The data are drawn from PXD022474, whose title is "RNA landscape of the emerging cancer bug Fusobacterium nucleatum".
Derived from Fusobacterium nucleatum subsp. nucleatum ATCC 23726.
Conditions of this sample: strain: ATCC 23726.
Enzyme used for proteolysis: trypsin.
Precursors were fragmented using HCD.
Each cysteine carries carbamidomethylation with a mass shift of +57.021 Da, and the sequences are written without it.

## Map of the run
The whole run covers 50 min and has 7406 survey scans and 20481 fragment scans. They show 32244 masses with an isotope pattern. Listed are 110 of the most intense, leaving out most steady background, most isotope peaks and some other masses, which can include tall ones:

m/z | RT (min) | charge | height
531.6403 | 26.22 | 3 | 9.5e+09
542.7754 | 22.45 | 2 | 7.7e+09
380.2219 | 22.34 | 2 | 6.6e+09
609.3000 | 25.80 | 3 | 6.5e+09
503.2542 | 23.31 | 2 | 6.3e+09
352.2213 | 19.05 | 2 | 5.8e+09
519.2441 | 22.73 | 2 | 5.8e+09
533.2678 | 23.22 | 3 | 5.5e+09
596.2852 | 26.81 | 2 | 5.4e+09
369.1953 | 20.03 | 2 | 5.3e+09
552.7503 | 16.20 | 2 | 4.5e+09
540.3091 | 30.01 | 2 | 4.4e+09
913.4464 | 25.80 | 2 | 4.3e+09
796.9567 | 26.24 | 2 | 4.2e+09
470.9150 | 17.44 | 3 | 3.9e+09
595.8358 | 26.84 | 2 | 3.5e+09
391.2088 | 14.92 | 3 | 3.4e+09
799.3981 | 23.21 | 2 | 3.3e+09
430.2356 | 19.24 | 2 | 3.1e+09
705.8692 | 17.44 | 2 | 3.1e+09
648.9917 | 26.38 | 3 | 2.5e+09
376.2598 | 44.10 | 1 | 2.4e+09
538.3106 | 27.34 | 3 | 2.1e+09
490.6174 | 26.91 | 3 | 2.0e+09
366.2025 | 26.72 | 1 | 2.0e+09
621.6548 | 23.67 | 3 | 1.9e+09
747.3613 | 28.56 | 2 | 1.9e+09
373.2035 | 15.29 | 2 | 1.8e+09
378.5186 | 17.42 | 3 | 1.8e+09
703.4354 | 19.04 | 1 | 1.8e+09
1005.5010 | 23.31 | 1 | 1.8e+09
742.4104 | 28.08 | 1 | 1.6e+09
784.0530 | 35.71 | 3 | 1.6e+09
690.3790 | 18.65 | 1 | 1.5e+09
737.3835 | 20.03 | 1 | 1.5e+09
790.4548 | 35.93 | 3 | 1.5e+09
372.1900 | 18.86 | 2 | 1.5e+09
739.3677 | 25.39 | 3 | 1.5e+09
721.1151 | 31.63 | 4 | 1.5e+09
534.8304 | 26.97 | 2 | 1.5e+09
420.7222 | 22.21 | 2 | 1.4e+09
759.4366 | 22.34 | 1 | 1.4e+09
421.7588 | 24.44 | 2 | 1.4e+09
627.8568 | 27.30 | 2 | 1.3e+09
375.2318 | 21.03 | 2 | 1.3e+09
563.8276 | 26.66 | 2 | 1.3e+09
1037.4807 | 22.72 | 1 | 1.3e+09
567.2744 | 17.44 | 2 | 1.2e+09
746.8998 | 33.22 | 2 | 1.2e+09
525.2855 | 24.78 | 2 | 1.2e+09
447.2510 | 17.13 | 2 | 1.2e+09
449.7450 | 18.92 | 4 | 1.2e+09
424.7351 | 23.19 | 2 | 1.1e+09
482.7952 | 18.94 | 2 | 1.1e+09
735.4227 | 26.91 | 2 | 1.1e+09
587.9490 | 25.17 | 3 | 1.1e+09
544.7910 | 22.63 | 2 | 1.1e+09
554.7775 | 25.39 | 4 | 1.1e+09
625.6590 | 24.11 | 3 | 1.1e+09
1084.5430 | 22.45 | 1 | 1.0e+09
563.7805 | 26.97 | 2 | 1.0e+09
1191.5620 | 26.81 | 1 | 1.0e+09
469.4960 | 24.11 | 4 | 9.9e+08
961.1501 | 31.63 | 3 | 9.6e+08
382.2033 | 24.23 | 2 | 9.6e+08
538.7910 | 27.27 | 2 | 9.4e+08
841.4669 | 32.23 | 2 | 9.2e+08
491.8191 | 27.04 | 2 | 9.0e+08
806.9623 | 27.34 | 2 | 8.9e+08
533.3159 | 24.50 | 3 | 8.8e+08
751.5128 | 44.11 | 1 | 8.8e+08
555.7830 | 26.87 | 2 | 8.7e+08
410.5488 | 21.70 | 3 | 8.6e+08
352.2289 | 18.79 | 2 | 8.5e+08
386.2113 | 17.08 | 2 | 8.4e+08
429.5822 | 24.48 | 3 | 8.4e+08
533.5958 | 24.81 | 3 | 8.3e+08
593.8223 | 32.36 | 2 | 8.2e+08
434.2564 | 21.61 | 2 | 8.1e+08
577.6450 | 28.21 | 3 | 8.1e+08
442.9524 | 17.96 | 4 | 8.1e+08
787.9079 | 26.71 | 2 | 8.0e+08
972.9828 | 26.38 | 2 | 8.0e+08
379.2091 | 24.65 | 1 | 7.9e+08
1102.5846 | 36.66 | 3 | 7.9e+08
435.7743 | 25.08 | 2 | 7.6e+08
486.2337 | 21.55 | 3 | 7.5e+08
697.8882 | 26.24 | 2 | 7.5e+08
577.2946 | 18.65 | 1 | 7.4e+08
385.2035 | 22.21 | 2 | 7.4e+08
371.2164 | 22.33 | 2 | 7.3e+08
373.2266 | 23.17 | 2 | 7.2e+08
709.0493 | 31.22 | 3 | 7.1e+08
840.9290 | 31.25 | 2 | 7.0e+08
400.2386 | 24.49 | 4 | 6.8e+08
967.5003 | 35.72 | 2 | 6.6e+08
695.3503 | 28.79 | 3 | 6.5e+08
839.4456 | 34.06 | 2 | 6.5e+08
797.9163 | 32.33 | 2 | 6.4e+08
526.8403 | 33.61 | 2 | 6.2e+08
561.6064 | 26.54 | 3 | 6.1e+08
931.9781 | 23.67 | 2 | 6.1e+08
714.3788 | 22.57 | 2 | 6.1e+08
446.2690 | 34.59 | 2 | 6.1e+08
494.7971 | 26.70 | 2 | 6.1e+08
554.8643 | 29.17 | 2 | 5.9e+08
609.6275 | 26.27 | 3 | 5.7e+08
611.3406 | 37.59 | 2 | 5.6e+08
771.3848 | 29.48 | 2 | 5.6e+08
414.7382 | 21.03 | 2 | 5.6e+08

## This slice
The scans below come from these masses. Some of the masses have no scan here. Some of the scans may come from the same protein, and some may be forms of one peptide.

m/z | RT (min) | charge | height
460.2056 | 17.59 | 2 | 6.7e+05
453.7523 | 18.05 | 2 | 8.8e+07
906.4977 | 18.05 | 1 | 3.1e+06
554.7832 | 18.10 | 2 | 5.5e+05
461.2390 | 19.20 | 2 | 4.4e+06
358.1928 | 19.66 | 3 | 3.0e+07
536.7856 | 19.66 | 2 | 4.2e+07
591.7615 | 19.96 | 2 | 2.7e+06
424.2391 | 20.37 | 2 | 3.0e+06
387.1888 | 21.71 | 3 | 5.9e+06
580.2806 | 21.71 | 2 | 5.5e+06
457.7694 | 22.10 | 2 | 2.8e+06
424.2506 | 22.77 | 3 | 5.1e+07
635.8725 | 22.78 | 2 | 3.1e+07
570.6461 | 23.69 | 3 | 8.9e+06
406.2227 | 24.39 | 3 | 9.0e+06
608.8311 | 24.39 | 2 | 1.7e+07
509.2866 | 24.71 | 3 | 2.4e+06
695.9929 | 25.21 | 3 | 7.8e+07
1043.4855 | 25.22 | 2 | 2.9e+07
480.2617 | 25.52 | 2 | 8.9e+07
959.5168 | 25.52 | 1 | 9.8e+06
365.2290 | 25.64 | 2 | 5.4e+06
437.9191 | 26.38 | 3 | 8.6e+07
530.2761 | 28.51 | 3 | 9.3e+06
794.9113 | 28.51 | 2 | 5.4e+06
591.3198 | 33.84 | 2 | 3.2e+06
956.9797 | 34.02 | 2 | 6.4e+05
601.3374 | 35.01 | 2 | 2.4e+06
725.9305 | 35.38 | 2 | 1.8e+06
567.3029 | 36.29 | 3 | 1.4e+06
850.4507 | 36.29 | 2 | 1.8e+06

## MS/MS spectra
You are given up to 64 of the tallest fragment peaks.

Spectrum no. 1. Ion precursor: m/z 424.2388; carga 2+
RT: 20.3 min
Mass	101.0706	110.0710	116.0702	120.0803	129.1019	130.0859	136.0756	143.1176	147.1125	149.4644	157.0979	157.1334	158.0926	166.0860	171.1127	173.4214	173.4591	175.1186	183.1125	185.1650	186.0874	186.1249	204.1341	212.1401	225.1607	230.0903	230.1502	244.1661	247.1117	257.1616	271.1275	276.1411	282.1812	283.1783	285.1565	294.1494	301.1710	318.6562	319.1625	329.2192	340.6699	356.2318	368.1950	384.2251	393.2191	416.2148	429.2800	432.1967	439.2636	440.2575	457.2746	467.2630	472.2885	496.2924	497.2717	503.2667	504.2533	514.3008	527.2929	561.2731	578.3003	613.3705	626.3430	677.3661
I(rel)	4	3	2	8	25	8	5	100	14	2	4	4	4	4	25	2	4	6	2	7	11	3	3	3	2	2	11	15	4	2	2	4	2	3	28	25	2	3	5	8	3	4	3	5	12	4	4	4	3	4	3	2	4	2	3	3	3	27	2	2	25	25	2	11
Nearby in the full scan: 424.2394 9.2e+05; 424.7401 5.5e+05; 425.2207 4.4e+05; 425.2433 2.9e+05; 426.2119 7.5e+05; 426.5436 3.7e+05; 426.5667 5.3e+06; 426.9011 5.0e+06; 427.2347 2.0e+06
Interpreted peaks:
  143.1176 a2
  285.1565 VGQ internal
  514.3008 y5-CH4SO
  578.3003 y5
  613.3705 y6-CH4SO
  129.1019 y1-H2O
  294.1494 y2
  171.1127 b2
  147.1125 y1
  393.2191 y3
  186.0874 GQ internal
  230.1502 y2-CH4SO
  677.3661 y6
  329.2192 y3-CH4SO
  130.0859 y1-NH3
  384.2251 VGQV internal
  247.1117 VM(+15.99) internal
  101.0706 Q immonium
  157.0979 VG internal
  158.0926 GQ-CO internal
  504.2533 y4-NH3
  503.2667 y4-H2O
  457.2746 y4-CH4SO
  561.2731 y5-NH3
Interpretation: GIVGQVM(+15.99)K (almost certain)

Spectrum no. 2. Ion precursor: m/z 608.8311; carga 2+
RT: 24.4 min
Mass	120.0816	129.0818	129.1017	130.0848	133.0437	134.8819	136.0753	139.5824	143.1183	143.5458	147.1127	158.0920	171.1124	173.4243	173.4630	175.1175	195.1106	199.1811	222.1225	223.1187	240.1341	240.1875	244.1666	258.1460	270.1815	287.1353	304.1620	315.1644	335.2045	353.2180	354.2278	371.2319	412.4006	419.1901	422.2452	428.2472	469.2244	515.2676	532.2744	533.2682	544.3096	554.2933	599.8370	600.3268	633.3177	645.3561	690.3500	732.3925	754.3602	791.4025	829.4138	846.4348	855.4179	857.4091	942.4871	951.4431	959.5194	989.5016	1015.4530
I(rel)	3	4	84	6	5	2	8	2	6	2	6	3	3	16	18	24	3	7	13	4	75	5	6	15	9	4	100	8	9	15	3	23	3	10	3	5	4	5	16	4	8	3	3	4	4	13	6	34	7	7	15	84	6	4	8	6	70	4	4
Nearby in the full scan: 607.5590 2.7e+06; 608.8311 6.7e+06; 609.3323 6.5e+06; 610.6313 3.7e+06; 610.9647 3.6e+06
Interpreted peaks:
  304.1620 y2
  846.4348 y7
  240.1341 b2-H2O
  959.5194 y8
  732.3925 y6
  175.1175 y1
  371.2319 b3
  532.2744 y4
  258.1460 b2
  829.4138 y7-NH3
  353.2180 b3-H2O
  645.3561 y5
  419.1901 y3
  942.4871 y8-NH3
  544.3096 y9++
  287.1353 y2-NH3
  554.2933 b5-H2O
  158.0920 y1-NH3
Interpretation: EKINSLLDER (almost certain)

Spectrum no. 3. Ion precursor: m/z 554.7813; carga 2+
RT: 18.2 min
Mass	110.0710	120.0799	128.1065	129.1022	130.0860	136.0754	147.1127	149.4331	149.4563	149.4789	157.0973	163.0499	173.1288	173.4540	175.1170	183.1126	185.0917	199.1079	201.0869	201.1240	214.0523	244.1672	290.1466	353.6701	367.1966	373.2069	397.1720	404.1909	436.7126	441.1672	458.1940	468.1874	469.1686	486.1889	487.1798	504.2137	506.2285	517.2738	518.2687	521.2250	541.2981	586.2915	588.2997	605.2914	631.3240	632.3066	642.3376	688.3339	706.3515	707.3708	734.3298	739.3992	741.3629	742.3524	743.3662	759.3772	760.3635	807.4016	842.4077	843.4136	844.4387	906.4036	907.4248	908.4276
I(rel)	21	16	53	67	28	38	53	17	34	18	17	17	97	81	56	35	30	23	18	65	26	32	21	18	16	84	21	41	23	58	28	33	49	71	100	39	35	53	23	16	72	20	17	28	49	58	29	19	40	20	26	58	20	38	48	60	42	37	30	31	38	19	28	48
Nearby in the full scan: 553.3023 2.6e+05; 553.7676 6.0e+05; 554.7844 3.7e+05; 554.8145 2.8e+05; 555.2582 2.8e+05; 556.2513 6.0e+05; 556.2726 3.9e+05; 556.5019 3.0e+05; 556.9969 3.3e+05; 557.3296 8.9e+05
Interpreted peaks:
  173.1288 a2
  541.2981 y5-CH4SO
  129.1022 y1-H2O
  201.1240 b2
  147.1127 y1
  908.4276 y8
  706.3515 y6
  844.4387 y8-CH4SO
  807.4016 y7
  506.2285 y4
  183.1126 b2-H2O
  244.1672 y2
  605.2914 y5
  130.0860 y1-NH3
  688.3339 y6-H2O
  353.6701 y6++
Interpretation: VTTTTVDM(+15.99)PK (almost certain)

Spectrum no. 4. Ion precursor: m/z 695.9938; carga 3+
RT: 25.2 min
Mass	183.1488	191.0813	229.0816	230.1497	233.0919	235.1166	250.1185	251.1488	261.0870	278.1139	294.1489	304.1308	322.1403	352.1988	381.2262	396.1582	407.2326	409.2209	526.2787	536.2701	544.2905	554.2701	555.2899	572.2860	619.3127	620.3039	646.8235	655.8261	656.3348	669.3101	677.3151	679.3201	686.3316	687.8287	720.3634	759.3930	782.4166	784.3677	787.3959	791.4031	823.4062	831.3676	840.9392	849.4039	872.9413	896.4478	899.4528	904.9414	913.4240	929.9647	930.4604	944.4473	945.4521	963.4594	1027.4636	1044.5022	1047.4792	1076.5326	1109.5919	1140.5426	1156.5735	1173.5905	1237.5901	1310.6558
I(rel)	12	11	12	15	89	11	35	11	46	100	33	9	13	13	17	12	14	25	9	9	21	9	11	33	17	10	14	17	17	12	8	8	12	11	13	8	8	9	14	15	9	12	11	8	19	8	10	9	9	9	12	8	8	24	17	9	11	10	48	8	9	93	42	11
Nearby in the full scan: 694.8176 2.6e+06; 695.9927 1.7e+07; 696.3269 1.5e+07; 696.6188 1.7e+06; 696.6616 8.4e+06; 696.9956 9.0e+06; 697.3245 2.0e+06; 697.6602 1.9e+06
Interpreted peaks:
  278.1139 b2
  1173.5905 b10
  261.0870 b2-NH3
  1237.5901 y10
  250.1185 a2
  294.1489 y2
  409.2209 GTIH internal
  963.4594 y8-CH4SO
  872.9413 y15-CH4SO++
  1027.4636 y8
  619.3127 y5-CH4SO
  655.8261 y11-CH4SO++
  230.1497 y2-CH4SO
  791.4031 y14-CH4SO++
  407.2326 y3
  322.1403 YGT internal
  720.3634 y6-CH4SO
  352.1988 TIH internal
  831.3676 b7-H2O
  1310.6558 y11-CH4SO
  687.8287 y11++
  1076.5326 y9-CH4SO
  536.2701 y4
  913.4240 y7
  304.1308 YGT-H2O internal
  784.3677 y6
  904.9414 y15++
  1156.5735 b10-NH3
  823.4062 y14++
  679.3201 y11-NH3++
  1140.5426 y9
  849.4039 b7
Interpretation: YNYGTIHPINETM(+15.99)ELM(+15.99)K (almost certain)

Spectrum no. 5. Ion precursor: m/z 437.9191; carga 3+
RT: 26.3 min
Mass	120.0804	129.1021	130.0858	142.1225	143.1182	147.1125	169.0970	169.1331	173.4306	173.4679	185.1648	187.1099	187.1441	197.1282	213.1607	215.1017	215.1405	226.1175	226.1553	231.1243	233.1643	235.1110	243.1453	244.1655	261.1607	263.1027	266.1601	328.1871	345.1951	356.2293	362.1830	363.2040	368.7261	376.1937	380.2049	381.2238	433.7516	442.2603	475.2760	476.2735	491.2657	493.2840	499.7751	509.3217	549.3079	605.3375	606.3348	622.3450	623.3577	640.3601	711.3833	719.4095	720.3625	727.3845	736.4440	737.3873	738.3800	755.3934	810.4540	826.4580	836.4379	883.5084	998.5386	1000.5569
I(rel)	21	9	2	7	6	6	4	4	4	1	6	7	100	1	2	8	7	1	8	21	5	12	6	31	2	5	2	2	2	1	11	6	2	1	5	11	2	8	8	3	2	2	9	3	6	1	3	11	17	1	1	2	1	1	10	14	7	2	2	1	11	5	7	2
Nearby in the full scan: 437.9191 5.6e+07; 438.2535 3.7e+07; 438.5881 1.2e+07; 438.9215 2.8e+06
Interpreted peaks:
  187.1441 a2
  244.1655 y2
  120.0804 F immonium
  623.3577 y5
  381.2238 y3
  736.4440 y6
  129.1021 y1-H2O
  499.7751 y8++
  442.2603 y7++
  215.1017 VD internal
  226.1553 y2-H2O
  215.1405 b2
  998.5386 y8
  549.3079 y9++
  147.1125 y1
  243.1453 NK internal
  185.1648 IV-CO internal
  883.5084 y7
  233.1643 FL-CO internal
  263.1027 DF internal
  380.2049 NKH internal
  509.3217 y4
  606.3348 y5-NH3
  368.7261 y6++
  491.2657 y8-NH3++
  493.2840 LNKH internal
  433.7516 y7-NH3++
  266.1601 KH internal
  261.1607 FL internal
  328.1871 IVD internal
  130.0858 y1-NH3
  213.1607 IV internal
  197.1282 b2-H2O
  356.2293 LNK internal
Interpretation: TIVDFLNKHPK (almost certain)

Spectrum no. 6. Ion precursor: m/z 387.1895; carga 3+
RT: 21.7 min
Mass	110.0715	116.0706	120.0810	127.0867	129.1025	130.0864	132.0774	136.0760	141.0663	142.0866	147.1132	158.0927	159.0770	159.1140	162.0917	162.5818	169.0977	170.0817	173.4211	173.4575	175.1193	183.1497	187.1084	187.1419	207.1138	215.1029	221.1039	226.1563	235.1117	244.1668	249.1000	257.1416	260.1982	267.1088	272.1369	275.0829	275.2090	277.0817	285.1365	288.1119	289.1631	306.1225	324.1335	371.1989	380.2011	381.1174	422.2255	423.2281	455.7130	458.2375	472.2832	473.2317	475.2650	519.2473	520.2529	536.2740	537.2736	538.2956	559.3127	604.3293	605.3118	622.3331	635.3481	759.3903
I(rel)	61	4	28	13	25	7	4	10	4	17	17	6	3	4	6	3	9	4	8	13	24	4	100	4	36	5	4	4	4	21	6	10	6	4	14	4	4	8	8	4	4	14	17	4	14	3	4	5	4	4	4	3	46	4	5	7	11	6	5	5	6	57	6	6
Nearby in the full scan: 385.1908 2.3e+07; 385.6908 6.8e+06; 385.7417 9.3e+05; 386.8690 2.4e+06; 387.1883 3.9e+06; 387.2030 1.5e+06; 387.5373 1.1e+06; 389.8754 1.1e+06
Interpreted peaks:
  187.1084 a2
  110.0715 H immonium
  622.3331 y5
  475.2650 y4
  120.0810 F immonium
  175.1193 y1
  324.1335 GEH internal
  306.1225 GEH-H2O internal
  380.2011 y6++
  272.1369 y2-NH3
  257.1416 HF-CO internal
  285.1365 HF internal
  759.3903 y6
  249.1000 EH-H2O internal
  158.0927 y1-NH3
  605.3118 y5-NH3
  604.3293 y5-H2O
  215.1029 b2
  289.1631 y2
  458.2375 y4-NH3
  267.1088 EH internal
  473.2317 y8++
Interpretation: DVGEHFSVNR (almost certain)

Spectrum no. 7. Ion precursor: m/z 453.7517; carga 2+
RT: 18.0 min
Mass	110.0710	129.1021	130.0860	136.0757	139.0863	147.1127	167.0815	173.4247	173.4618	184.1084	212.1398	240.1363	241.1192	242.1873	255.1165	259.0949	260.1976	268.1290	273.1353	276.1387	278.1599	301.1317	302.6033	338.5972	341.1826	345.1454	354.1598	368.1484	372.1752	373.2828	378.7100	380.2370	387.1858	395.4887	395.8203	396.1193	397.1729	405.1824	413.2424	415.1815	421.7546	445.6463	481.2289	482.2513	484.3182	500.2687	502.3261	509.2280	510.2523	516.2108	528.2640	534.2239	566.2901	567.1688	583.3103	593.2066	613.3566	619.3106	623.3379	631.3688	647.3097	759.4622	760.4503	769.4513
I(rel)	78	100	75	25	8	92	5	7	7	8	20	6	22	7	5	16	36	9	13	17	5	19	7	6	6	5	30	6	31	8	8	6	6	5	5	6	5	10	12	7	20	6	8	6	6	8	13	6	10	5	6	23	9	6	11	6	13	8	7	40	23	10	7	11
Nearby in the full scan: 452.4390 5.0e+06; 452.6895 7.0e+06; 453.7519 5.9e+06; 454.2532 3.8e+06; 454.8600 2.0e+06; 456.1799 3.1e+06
Interpreted peaks:
  129.1021 y1-H2O
  147.1127 y1
  130.0860 y1-NH3
  631.3688 y5
  260.1976 y2
  372.1752 EEI internal
  534.2239 b4
  647.3097 b5
  421.7546 prec-CH4SO++
  212.1398 b2-CH4SO
  276.1387 b2
  613.3566 y5-H2O
  502.3261 y4
  583.3103 b5-CH4SO
  759.4622 y6
  405.1824 b3
  373.2828 y3
  619.3106 a5
  242.1873 y2-H2O
  484.3182 y4-H2O
  380.2370 y6++
  387.1858 KEE internal
  341.1826 b3-CH4SO
  516.2108 b4-H2O
Interpretation: M(+15.99)KEEILK (almost certain)

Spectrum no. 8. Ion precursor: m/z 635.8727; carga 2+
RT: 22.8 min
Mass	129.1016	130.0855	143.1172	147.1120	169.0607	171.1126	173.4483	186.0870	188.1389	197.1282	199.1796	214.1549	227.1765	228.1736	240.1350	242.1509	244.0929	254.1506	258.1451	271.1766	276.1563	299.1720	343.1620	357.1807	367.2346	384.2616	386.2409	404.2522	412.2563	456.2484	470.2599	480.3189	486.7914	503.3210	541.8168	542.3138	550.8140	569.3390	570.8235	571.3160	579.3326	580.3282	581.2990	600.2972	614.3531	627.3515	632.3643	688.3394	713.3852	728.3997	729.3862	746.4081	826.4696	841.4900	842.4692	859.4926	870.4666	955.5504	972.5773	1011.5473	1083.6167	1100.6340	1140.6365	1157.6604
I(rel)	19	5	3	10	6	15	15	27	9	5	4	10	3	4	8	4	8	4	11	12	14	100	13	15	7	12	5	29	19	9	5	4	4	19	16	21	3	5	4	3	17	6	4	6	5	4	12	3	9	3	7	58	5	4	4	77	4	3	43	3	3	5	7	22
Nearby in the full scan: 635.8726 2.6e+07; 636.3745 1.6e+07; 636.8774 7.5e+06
Interpreted peaks:
  299.1720 b3
  859.4926 y7
  746.4081 y6
  972.5773 y8
  404.2522 y3
  186.0870 GQ internal
  1157.6604 y10
  542.3138 y9-H2O++ iso1
  503.3210 y4
  412.2563 b4
  129.1016 y1-H2O
  579.3326 y10++
  541.8168 y9-H2O++
  357.1807 INE internal
  171.1126 b2
  276.1563 y2
  343.1620 NEV internal
  384.2616 a4
  632.3643 y5
  271.1766 a3
  258.1451 y2-H2O
  147.1120 y1
  214.1549 QI-CO internal
  456.2484 INEV internal
  244.0929 NE internal
  1140.6365 y10-NH3
  729.3862 y6-NH3
  470.2599 IINE internal
  386.2409 y3-H2O
  1100.6340 y9
  130.0855 y1-NH3
  614.3531 y5-H2O
  242.1509 QI internal
  842.4692 y7-NH3
  199.1796 II-CO internal
  486.7914 y8++
  228.1736 VK internal
  570.8235 y10-NH3++
  143.1172 a2
  728.3997 y6-H2O
  227.1765 II internal
  1083.6167 y9-NH3
  955.5504 y8-NH3
Interpretation: IGQIINEVKEK (almost certain)

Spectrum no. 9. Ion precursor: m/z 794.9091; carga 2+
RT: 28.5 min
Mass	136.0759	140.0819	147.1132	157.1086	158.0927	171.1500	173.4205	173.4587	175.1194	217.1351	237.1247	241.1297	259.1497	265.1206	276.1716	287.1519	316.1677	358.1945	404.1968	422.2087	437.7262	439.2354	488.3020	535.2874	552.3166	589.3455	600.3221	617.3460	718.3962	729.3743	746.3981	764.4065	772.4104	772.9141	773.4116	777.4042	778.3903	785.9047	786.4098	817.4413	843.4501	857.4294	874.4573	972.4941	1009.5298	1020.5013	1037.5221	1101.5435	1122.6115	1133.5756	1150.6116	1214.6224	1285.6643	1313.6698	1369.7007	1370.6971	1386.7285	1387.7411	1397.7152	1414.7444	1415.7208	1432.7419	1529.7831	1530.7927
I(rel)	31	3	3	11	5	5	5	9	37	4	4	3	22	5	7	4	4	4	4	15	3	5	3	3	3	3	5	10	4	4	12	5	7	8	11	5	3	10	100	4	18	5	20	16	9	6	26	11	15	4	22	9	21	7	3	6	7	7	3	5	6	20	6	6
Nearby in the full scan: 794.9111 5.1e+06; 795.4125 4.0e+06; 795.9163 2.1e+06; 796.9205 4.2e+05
Interpreted peaks:
  786.4098 prec-NH3++
  175.1194 y1
  136.0759 Y immonium
  1037.5221 b9
  1150.6116 b10
  1285.6643 y11
  1432.7419 y12
  874.4573 b8
  843.4501 y7
  972.4941 y8
  422.2087 y3-NH3
  1122.6115 a10
  746.3981 b6
  1101.5435 y9
  617.3460 b5
  785.9047 prec-H2O++
  1009.5298 a9
  1214.6224 y10
  276.1716 y2
  772.4104 y6
  1313.6698 b11
  1387.7411 a12 iso1
  1386.7285 a12
  1415.7208 y12-NH3
  1020.5013 b9-NH3
  857.4294 b8-NH3
  439.2354 y3
  600.3221 b5-NH3
  158.0927 y1-NH3
  265.1206 YT internal
  1414.7444 b12
  718.3962 a6
  287.1519 b2-NH3
  817.4413 b7
  1133.5756 b10-NH3
  729.3743 b6-NH3
  358.1945 b3-NH3
  237.1247 YT-CO internal
  437.7262 b8++
  1397.7152 b12-NH3
  552.3166 y4
  535.2874 y4-NH3
  488.3020 b4
Interpretation: RFALEEAGYIYTR (almost certain)

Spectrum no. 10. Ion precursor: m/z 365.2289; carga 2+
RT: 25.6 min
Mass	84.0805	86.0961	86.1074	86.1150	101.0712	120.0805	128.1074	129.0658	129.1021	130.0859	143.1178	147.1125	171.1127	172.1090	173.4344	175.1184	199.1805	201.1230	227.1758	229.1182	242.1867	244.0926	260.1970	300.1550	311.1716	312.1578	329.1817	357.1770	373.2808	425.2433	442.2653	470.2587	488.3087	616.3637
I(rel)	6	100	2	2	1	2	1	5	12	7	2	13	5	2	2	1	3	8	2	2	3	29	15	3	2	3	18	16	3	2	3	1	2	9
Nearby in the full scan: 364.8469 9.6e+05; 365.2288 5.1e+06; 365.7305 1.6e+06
Interpreted peaks:
  86.0961 L/I immonium
  244.0926 GAD internal
  329.1817 a4
  357.1770 b4
  260.1970 y2
  147.1125 y1
  129.1021 y1-H2O
  616.3637 y6
  201.1230 DI-CO internal
  130.0859 y1-NH3
  84.0805 K-NH3 immonium
  129.0658 GA internal
  171.1127 b2
  373.2808 y3
  442.2653 a5
  199.1805 IL-CO internal
  242.1867 y2-H2O
  300.1550 ADI internal
  229.1182 DI internal
  143.1178 a2
  488.3087 y4
  227.1758 IL internal
  101.0712 GA-CO internal
  470.2587 b5
Interpretation: IGADILK (almost certain)

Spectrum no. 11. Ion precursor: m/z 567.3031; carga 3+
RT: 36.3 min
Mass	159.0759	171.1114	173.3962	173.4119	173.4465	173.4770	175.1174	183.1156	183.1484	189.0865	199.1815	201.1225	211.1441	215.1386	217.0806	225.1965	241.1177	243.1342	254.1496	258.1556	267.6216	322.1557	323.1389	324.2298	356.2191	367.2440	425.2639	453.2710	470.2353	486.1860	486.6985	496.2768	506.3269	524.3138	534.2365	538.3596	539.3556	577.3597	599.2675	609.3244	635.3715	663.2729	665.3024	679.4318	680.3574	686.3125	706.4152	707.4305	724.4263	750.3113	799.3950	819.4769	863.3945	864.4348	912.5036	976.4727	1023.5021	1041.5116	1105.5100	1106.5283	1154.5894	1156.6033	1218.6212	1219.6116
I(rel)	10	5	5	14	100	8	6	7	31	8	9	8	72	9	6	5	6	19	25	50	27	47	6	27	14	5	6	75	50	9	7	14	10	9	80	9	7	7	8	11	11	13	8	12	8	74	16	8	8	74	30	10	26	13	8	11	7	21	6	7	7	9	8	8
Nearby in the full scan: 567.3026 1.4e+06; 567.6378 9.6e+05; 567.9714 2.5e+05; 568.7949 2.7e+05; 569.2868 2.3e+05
Interpreted peaks:
  534.2365 y4
  453.2710 PLIE internal
  686.3125 y6-CH4SO
  750.3113 y6
  258.1556 y2-CH4SO
  470.2353 y4-CH4SO
  322.1557 y2
  799.3950 y7-CH4SO
  267.6216 y4++
  324.2298 IPL internal
  863.3945 y7
  254.1496 b3-H2O
  706.4152 b7-H2O
  356.2191 LIE internal
  663.2729 y5
  976.4727 y8
  159.0759 b2
  1218.6212 y10
  724.4263 b7
  577.3597 b6-H2O
  1105.5100 y9
  323.1389 y5-H2O++
  175.1174 y1
Interpretation: ASIPLIEIISEPDM(+15.99)R (almost certain)

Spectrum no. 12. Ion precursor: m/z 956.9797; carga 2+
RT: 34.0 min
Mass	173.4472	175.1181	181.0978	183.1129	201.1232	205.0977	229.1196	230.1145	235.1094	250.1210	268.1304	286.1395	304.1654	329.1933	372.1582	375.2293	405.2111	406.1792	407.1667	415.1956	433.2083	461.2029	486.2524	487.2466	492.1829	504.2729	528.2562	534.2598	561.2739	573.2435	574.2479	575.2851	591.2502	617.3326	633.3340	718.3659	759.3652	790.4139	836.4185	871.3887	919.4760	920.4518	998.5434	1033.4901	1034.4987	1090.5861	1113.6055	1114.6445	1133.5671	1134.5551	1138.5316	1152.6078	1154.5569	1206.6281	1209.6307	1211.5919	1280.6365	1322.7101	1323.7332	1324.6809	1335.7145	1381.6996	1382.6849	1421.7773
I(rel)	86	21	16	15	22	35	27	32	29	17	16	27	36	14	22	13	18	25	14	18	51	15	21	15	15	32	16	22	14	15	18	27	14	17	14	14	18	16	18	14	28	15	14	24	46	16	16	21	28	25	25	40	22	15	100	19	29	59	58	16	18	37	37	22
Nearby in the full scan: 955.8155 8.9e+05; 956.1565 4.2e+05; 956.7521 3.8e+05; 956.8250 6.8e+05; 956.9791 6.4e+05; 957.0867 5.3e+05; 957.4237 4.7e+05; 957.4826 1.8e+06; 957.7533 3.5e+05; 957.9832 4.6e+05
Interpreted peaks:
  433.2083 b4
  1034.4987 y9
  1381.6996 y12
  304.1654 b3
  205.0977 b2
  504.2729 y4
  1280.6365 y11
  919.4760 y8
  1133.5671 y10
  286.1395 GVE internal
  486.2524 y4-H2O
  415.1956 b4-H2O
  405.2111 a4
  268.1304 GVE-H2O internal
  487.2466 y4-NH3
  633.3340 b6
  375.2293 y3
Interpretation: FGVEVTFVDTSNLEEVK (almost certain)
Likely interfering peptide: DM(+15.99)TGAVLGPQEAYYIIR/2 at m/z 956.98, with y1 175.1181, b6 591.2502, y9 1152.6078, y10 1209.6307, y11 1322.7101, y12 1421.7773

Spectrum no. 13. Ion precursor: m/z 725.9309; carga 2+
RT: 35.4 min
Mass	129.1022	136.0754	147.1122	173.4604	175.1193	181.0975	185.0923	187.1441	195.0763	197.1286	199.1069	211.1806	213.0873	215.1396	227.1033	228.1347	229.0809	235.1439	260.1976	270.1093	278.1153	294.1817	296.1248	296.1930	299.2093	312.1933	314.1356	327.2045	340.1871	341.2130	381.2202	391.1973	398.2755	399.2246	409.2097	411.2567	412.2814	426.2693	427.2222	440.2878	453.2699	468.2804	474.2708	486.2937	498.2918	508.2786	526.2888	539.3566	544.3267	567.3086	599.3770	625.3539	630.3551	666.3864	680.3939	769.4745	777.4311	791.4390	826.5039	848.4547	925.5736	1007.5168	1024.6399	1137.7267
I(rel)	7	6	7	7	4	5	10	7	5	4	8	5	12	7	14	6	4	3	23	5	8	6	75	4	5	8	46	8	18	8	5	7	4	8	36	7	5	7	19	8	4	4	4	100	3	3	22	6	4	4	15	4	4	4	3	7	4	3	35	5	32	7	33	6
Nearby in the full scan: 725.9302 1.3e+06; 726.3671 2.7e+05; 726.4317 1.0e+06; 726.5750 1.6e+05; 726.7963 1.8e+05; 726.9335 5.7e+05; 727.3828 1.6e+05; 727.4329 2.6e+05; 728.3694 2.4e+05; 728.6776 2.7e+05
Interpreted peaks:
  486.2937 y4
  296.1248 b3-H2O
  314.1356 b3
  409.2097 b4-H2O
  826.5039 y8
  1024.6399 y10
  925.5736 y9
  260.1976 y2
  526.2888 b5
  427.2222 b4
  340.1871 LPE internal
  599.3770 y5
  227.1033 PE internal
  213.0873 b2
  185.0923 a2
  312.1933 PTI internal
  399.2246 a4
  327.2045 VGGI internal
  199.1069 PT internal
  215.1396 TI internal
  187.1441 TI-CO internal
  129.1022 y1-H2O
  147.1122 y1
  1137.7267 y11
  228.1347 GGI internal
  294.1817 PTI-H2O internal
  195.0763 b2-H2O
  181.0975 PT-H2O internal
  625.3539 b6
  468.2804 y4-H2O
  197.1286 TI-H2O internal
  453.2699 ILPE internal
  508.2786 b5-H2O
  498.2918 a5
Interpretation: DPTIVVGGILPEIK (almost certain)

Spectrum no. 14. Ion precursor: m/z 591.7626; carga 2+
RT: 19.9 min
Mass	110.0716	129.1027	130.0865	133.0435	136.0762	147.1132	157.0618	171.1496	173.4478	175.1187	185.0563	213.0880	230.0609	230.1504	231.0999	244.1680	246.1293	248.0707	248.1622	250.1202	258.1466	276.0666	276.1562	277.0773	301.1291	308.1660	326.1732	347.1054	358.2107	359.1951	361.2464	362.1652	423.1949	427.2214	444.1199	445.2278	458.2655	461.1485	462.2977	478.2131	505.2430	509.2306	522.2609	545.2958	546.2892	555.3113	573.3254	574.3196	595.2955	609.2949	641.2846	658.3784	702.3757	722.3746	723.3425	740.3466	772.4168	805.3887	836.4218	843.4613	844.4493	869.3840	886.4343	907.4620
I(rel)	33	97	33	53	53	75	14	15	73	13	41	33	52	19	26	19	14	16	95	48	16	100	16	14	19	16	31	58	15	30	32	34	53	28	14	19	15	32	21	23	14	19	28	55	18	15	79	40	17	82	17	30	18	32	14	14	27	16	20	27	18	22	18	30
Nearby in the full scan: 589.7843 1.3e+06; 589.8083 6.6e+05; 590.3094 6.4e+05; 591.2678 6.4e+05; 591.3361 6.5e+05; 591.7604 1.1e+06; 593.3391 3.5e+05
Interpreted peaks:
  276.0666 b2
  129.1027 y1-H2O
  609.2949 y5
  147.1132 y1
  347.1054 b3
  545.2958 y5-CH4SO
  423.1949 y3
  133.0435 a1
  130.0865 y1-NH3
  722.3746 y6
  461.1485 b4
  907.4620 y8
  359.1951 y3-CH4SO
  658.3784 y6-CH4SO
  522.2609 y4
  843.4613 y8-CH4SO
  836.4218 y7
  445.2278 y8-H2O++
  276.1562 y2
  258.1466 y2-H2O
  248.0707 a2
  458.2655 y4-CH4SO
  505.2430 y4-NH3
  444.1199 b4-NH3
Interpretation: CDANISVM(+15.99)EK (almost certain)

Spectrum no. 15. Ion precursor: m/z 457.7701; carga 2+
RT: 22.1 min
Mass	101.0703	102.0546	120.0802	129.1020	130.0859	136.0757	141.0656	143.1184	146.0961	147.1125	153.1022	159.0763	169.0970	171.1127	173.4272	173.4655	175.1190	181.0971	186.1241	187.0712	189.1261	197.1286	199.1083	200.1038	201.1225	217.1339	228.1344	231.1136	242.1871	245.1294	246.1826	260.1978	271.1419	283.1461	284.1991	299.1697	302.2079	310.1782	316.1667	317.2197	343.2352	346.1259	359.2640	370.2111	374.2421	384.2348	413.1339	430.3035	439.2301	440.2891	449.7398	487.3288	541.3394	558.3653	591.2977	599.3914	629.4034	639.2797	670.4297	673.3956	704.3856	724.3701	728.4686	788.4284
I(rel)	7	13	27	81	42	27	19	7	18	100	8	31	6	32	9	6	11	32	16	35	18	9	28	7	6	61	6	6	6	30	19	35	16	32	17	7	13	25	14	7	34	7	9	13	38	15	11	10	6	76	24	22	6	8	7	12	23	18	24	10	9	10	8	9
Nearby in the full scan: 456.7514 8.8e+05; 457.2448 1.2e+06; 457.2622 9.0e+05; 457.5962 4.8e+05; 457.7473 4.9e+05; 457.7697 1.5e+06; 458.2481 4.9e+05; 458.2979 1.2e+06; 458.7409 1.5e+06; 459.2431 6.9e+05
Interpreted peaks:
  147.1125 y1
  129.1020 y1-H2O
  130.0859 y1-NH3
  187.0712 b2
  159.0763 a2
  629.4034 y6
  246.1826 y2
  284.1991 AIV internal
  271.1419 AQA internal
  370.2111 VAQA internal
  102.0546 E immonium
  430.3035 y4
  359.2640 y3
  558.3653 y5
  728.4686 y7
  101.0703 Q immonium
  299.1697 VAQ internal
  541.3394 y5-NH3
Interpretation: GEVAQAIVK (almost certain)

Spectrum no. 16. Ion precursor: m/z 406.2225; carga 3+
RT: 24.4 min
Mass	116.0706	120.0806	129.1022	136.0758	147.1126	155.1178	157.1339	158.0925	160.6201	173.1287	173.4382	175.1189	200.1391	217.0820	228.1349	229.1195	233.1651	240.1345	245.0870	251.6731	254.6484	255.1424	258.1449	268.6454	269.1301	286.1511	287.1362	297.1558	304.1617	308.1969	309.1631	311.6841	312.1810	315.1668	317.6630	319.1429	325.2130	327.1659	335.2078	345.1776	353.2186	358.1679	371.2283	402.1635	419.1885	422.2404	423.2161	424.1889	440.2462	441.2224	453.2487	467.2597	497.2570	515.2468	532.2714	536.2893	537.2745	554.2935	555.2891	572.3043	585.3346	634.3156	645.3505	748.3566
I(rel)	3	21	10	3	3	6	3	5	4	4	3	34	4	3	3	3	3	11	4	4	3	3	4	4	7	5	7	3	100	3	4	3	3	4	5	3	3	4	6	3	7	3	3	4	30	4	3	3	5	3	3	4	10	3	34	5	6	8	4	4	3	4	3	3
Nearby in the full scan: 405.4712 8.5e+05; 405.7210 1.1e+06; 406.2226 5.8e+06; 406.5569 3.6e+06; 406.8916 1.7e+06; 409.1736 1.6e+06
Same neutral mass as scan 2, at another charge and at about the same time. Shared peaks include scan 2's b2, b3, y1, y2, y3, y4 and y5.
Interpreted peaks:
  304.1617 y2
  175.1189 y1
  532.2714 y4
  419.1885 y3
  240.1345 b2-H2O
  554.2935 b5-H2O
  287.1362 y2-NH3
  353.2186 b3-H2O
  158.0925 y1-NH3
  286.1511 y2-H2O
  467.2597 b4-H2O
  315.1668 INS internal
  258.1449 b2
  402.1635 y3-NH3
  200.1391 IN-CO internal
  572.3043 b5
  228.1349 IN internal
  229.1195 LD internal
  371.2283 b3
  515.2468 y4-NH3
  645.3505 y5
  297.1558 INS-H2O internal
Interpretation: EKINSLLDER (almost certain)

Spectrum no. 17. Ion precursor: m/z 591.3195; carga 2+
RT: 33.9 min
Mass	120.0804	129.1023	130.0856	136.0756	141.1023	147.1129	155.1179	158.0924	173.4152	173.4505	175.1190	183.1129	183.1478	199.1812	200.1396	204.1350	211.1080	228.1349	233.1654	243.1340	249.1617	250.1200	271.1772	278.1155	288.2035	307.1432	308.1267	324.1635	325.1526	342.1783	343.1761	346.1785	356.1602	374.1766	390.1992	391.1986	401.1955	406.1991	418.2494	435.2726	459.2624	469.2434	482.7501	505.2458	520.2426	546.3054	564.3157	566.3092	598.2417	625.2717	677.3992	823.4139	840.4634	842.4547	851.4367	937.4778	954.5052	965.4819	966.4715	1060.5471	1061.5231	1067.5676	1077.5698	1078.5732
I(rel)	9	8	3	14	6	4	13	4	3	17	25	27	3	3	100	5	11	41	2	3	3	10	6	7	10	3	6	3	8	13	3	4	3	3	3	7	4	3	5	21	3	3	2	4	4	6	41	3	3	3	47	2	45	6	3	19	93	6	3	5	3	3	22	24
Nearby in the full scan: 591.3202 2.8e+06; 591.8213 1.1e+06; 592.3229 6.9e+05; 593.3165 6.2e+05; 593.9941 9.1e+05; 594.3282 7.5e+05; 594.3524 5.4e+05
Interpreted peaks:
  200.1396 a2
  954.5052 y7
  677.3992 y5
  840.4634 y6
  564.3157 y4
  228.1349 b2
  175.1190 y1
  435.2726 y3
  937.4778 y7-NH3
  136.0756 Y immonium
  342.1783 b3
  211.1080 b2-NH3
  250.1200 NY-CO internal
  288.2035 y2
  120.0804 F immonium
  325.1526 b3-NH3
  278.1155 NY internal
  391.1986 LNY internal
  546.3054 y4-H2O
  271.1772 y2-NH3
  418.2494 y3-NH3
  505.2458 b4
  520.2426 NYIE internal
  158.0924 y1-NH3
  243.1340 IE internal
  406.1991 YIE internal
  469.2434 y7-NH3++
  324.1635 b3-H2O
Interpretation: NLNYIEFLR (almost certain)

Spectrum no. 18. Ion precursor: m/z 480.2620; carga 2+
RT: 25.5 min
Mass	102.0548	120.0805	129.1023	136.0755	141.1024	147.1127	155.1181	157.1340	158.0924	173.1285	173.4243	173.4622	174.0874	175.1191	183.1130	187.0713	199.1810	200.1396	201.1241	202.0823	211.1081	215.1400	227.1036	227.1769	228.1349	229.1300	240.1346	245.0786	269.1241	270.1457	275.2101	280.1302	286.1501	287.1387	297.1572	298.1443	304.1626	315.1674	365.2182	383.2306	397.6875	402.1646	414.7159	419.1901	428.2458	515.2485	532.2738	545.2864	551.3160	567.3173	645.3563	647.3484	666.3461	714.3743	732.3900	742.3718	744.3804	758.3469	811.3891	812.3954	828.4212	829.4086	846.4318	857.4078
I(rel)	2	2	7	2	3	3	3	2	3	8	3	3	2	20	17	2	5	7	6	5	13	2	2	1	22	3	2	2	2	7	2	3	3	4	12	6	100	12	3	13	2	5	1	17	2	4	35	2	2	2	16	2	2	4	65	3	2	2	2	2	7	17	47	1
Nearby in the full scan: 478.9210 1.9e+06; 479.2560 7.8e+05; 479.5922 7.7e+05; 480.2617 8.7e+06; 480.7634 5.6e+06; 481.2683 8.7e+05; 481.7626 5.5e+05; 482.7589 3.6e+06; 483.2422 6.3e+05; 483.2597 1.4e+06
Against scan 16, the neutral mass is about 257.14 Da lighter. Shared peaks include that scan's y1, y2, y3, y4 and y5. Shifted by that mass: that scan's b5 to 315.1674 (b3 here).
Interpreted peaks:
  304.1626 y2
  732.3900 y6
  846.4318 y7
  532.2738 y4
  228.1349 b2
  175.1191 y1
  183.1130 SL-H2O internal
  829.4086 y7-NH3
  419.1901 y3
  645.3563 y5
  211.1081 b2-NH3
  315.1674 b3
  297.1572 b3-H2O
  173.1285 SL-CO internal
  828.4212 y7-H2O
  200.1396 a2
  298.1443 b3-NH3
  201.1241 SL internal
  202.0823 NS internal
  199.1810 LL-CO internal
  402.1646 y3-NH3
  515.2485 y4-NH3
  287.1387 y2-NH3
  714.3743 y6-H2O
  286.1501 y2-H2O
  158.0924 y1-NH3
  174.0874 NS-CO internal
  245.0786 DE internal
  102.0548 E immonium
  414.7159 y7-H2O++
  227.1769 LL internal
Interpretation: INSLLDER (almost certain)

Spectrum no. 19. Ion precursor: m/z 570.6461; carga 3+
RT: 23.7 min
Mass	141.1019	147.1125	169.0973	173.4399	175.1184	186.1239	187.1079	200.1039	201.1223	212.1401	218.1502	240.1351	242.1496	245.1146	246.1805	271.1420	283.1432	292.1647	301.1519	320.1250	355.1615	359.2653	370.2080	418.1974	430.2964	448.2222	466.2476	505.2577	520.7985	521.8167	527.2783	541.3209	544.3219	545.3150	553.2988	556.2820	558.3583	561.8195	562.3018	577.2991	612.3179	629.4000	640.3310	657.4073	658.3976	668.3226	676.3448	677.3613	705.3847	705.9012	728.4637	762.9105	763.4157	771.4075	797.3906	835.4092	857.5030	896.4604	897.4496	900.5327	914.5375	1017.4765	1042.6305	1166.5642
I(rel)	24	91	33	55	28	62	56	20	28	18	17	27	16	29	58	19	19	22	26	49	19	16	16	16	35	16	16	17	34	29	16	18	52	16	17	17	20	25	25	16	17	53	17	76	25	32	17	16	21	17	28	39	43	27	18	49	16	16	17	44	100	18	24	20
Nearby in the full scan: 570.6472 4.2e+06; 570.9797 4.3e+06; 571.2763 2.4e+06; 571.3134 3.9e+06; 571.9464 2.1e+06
Compared with scan 15, the neutral mass is about 795.39 Da heavier. Recurring here: that scan's y1, y2, y3, y4, y5, y6 and y7.
Interpreted peaks:
  914.5375 y9
  147.1125 y1
  186.1239 b2
  246.1805 y2
  629.4000 y6
  835.4092 b8-H2O
  320.1250 DGF internal
  763.4157 y14++ iso1
  762.9105 y14++
  430.2964 y4
  169.0973 b2-NH3
  521.8167 y10++
  728.4637 y7
  301.1519 b3
  1042.6305 y10
  705.3847 y13++
  558.3583 y5
  271.1420 AQA internal
  283.1432 b3-H2O
  676.3448 b13++
  448.2222 KDGF internal
  370.2080 VAQA internal
  359.2653 y3
  857.5030 y8
Interpretation: GKDGFYKGEVAQAIVK (almost certain)

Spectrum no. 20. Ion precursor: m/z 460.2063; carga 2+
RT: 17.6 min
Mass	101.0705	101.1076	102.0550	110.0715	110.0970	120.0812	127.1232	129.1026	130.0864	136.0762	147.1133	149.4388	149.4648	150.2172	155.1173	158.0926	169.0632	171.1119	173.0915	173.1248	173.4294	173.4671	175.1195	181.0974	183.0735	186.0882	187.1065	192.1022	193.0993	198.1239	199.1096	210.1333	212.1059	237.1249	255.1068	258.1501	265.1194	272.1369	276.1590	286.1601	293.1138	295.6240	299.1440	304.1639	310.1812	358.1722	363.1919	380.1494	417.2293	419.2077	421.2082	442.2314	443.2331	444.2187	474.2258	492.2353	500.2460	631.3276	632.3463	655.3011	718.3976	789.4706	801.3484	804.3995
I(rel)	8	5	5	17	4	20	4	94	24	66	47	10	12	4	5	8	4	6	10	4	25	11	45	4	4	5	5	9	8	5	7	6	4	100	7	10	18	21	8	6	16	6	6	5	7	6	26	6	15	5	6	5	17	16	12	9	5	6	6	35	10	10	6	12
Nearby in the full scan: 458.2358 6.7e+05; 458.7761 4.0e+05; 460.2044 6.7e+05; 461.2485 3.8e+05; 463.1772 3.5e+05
Interpreted peaks:
  237.1249 a2
  129.1026 y1-H2O
  136.0762 Y immonium
  147.1133 y1
  655.3011 y5
  363.1919 y3
  130.0864 y1-NH3
  265.1194 b2
  474.2258 y4-H2O
  258.1501 y2-H2O
  492.2353 y4
  276.1590 y2
  380.1494 YES internal
  102.0550 E immonium
  101.1076 K immonium
Interpretation: TYYESEK (almost certain)

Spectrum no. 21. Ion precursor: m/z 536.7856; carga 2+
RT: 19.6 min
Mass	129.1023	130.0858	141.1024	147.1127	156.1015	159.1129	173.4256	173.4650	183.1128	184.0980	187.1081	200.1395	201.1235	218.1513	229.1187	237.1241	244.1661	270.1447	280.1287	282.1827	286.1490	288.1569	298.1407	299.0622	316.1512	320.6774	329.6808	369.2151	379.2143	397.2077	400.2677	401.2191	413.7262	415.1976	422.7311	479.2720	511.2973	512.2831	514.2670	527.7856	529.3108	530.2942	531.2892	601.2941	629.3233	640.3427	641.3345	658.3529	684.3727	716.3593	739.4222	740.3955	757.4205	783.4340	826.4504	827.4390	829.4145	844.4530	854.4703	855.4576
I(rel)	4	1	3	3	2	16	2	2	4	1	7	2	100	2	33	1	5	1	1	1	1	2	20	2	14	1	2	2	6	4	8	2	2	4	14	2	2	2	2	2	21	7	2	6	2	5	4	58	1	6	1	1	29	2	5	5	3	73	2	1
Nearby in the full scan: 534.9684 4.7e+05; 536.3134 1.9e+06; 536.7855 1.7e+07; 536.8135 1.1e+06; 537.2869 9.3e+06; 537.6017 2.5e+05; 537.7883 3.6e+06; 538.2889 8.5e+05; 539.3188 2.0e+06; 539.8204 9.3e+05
Interpreted peaks:
  201.1235 a2
  844.4530 y7
  658.3529 y5
  229.1187 b2
  757.4205 y6
  529.3108 y4
  298.1407 b3-H2O
  159.1129 SV-CO internal
  422.7311 y7++
  316.1512 b3
  400.2677 y3
  187.1081 SV internal
  379.2143 y6++
  244.1661 y2
  640.3427 y5-H2O
  826.4504 y7-H2O
  397.2077 b4-H2O
  129.1023 y1-H2O
  415.1976 EER internal
  829.4145 b7
  147.1127 y1
  479.2720 y8++
  512.2831 y4-NH3
  413.7262 y7-H2O++
  527.7856 prec-H2O++
  288.1569 a3
  514.2670 VEER internal
  511.2973 y4-H2O
  329.6808 y5++
  740.3955 y6-NH3
  320.6774 y5-H2O++
  286.1490 ER internal
  130.0858 y1-NH3
Interpretation: DLSVEERPK (almost certain)

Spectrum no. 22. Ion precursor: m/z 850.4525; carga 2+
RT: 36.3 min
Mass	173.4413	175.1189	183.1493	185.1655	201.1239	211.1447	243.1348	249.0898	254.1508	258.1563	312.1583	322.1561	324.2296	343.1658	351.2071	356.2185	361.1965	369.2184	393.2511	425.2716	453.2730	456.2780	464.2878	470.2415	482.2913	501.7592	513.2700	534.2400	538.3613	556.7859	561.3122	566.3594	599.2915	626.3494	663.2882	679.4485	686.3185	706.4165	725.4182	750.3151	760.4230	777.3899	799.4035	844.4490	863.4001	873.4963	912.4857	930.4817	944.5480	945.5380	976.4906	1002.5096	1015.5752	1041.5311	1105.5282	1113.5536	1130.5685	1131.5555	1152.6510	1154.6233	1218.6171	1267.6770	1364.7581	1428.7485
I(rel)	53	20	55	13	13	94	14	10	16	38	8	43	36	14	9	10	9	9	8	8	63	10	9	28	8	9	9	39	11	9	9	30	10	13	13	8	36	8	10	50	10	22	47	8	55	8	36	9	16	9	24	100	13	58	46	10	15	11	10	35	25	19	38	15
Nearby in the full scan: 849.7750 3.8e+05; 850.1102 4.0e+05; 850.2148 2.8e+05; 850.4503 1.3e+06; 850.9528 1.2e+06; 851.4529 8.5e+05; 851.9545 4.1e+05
Same neutral mass as scan 11, in a different charge state and at about the same time. Recurring here: that scan's y2, y4, y5, y6, y7, y8, y9 and y10.
Interpreted peaks:
  453.2730 PLIE internal
  1041.5311 y9-CH4SO
  863.4001 y7
  750.3151 y6
  799.4035 y7-CH4SO
  1105.5282 y9
  322.1561 y2
  534.2400 y4
  258.1563 y2-CH4SO
  1364.7581 y12-CH4SO
  686.3185 y6-CH4SO
  912.4857 y8-CH4SO
  324.2296 IPL internal
  566.3594 PLIEI internal
  470.2415 y4-CH4SO
  1218.6171 y10
  976.4906 y8
  175.1189 y1
  254.1508 b3-H2O
  1428.7485 y12
  663.2882 y5
  356.2185 LIE internal
  369.2184 b4
  464.2878 b5-H2O
  351.2071 b4-H2O
  679.4485 PLIEII internal
  706.4165 b7-H2O
Interpretation: ASIPLIEIISEPDM(+15.99)R (almost certain)

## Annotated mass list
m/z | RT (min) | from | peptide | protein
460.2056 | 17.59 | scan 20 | TYYESEK | MORN repeat protein (D5RAX6)
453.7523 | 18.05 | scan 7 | M(+15.99)KEEILK | pheS
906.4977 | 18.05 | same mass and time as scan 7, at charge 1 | M(+15.99)KEEILK | pheS
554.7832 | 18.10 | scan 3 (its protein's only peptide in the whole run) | VTTTTVDM(+15.99)PK | Peptidase, M23 family (D5RDZ3) (rests on one peptide)
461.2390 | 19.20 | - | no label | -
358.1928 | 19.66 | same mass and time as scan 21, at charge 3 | DLSVEERPK | pheS
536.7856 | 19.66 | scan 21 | DLSVEERPK | pheS
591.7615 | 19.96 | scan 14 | CDANISVM(+15.99)EK | gatB
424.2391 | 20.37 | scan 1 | GIVGQVM(+15.99)K | gatB
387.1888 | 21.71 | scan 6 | DVGEHFSVNR | tyrS
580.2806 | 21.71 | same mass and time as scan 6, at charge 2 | DVGEHFSVNR | tyrS
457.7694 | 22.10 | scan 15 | GEVAQAIVK | ggt
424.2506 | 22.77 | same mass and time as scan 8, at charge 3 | IGQIINEVKEK | pheS
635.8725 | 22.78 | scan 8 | IGQIINEVKEK | pheS
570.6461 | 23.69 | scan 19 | GKDGFYKGEVAQAIVK | ggt
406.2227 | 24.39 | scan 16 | EKINSLLDER | pheS
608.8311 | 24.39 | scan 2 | EKINSLLDER | pheS
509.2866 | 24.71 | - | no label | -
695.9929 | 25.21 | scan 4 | YNYGTIHPINETM(+15.99)ELM(+15.99)K | pheS
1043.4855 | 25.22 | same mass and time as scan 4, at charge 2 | YNYGTIHPINETM(+15.99)ELM(+15.99)K | pheS
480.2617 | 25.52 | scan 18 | INSLLDER | pheS
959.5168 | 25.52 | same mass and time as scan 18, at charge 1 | INSLLDER | pheS
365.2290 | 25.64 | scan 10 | IGADILK | ggt
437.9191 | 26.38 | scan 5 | TIVDFLNKHPK | FN1419
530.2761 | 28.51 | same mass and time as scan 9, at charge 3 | RFALEEAGYIYTR | FN1419
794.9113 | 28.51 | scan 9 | RFALEEAGYIYTR | FN1419
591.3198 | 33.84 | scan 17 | NLNYIEFLR | tyrS
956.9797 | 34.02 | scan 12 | FGVEVTFVDTSNLEEVK | FN1419
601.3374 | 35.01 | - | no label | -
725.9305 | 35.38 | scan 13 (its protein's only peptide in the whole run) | DPTIVVGGILPEIK | murC (rests on one peptide)
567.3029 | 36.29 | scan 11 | ASIPLIEIISEPDM(+15.99)R | gatB
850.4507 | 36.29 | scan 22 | ASIPLIEIISEPDM(+15.99)R | gatB

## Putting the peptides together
- Scans 1, 11, 14 and 22: 3 peptides of Aspartyl/glutamyl-tRNA(Asn/Gln) amidotransferase subunit B (gatB, Q8R680). These scans cover residues 148-162, 195-204 and 454-461 of its 481 residues.
- Scans 2, 4, 7, 8, 16, 18 and 21: 6 peptides of Phenylalanine--tRNA ligase alpha subunit (pheS, Q8RHB4). These scans cover residues 1-7, 48-75 and 102-118 of its 338 residues.
- Scans 5, 9 and 12: 3 peptides of L-methionine gamma-lyase (FN1419, Q8RDT4). These scans cover residues 46-58, 125-141 and 273-283 of its 395 residues.
- Scans 6 and 17: 2 peptides of Tyrosine--tRNA ligase (tyrS, Q8RH57). These scans cover residues 132-150 of its 406 residues.
- Scans 10, 15 and 19: 3 peptides of Glutathione hydrolase proenzyme (ggt, D5REI2). These scans cover residues 69-75 and 248-263 of its 579 residues.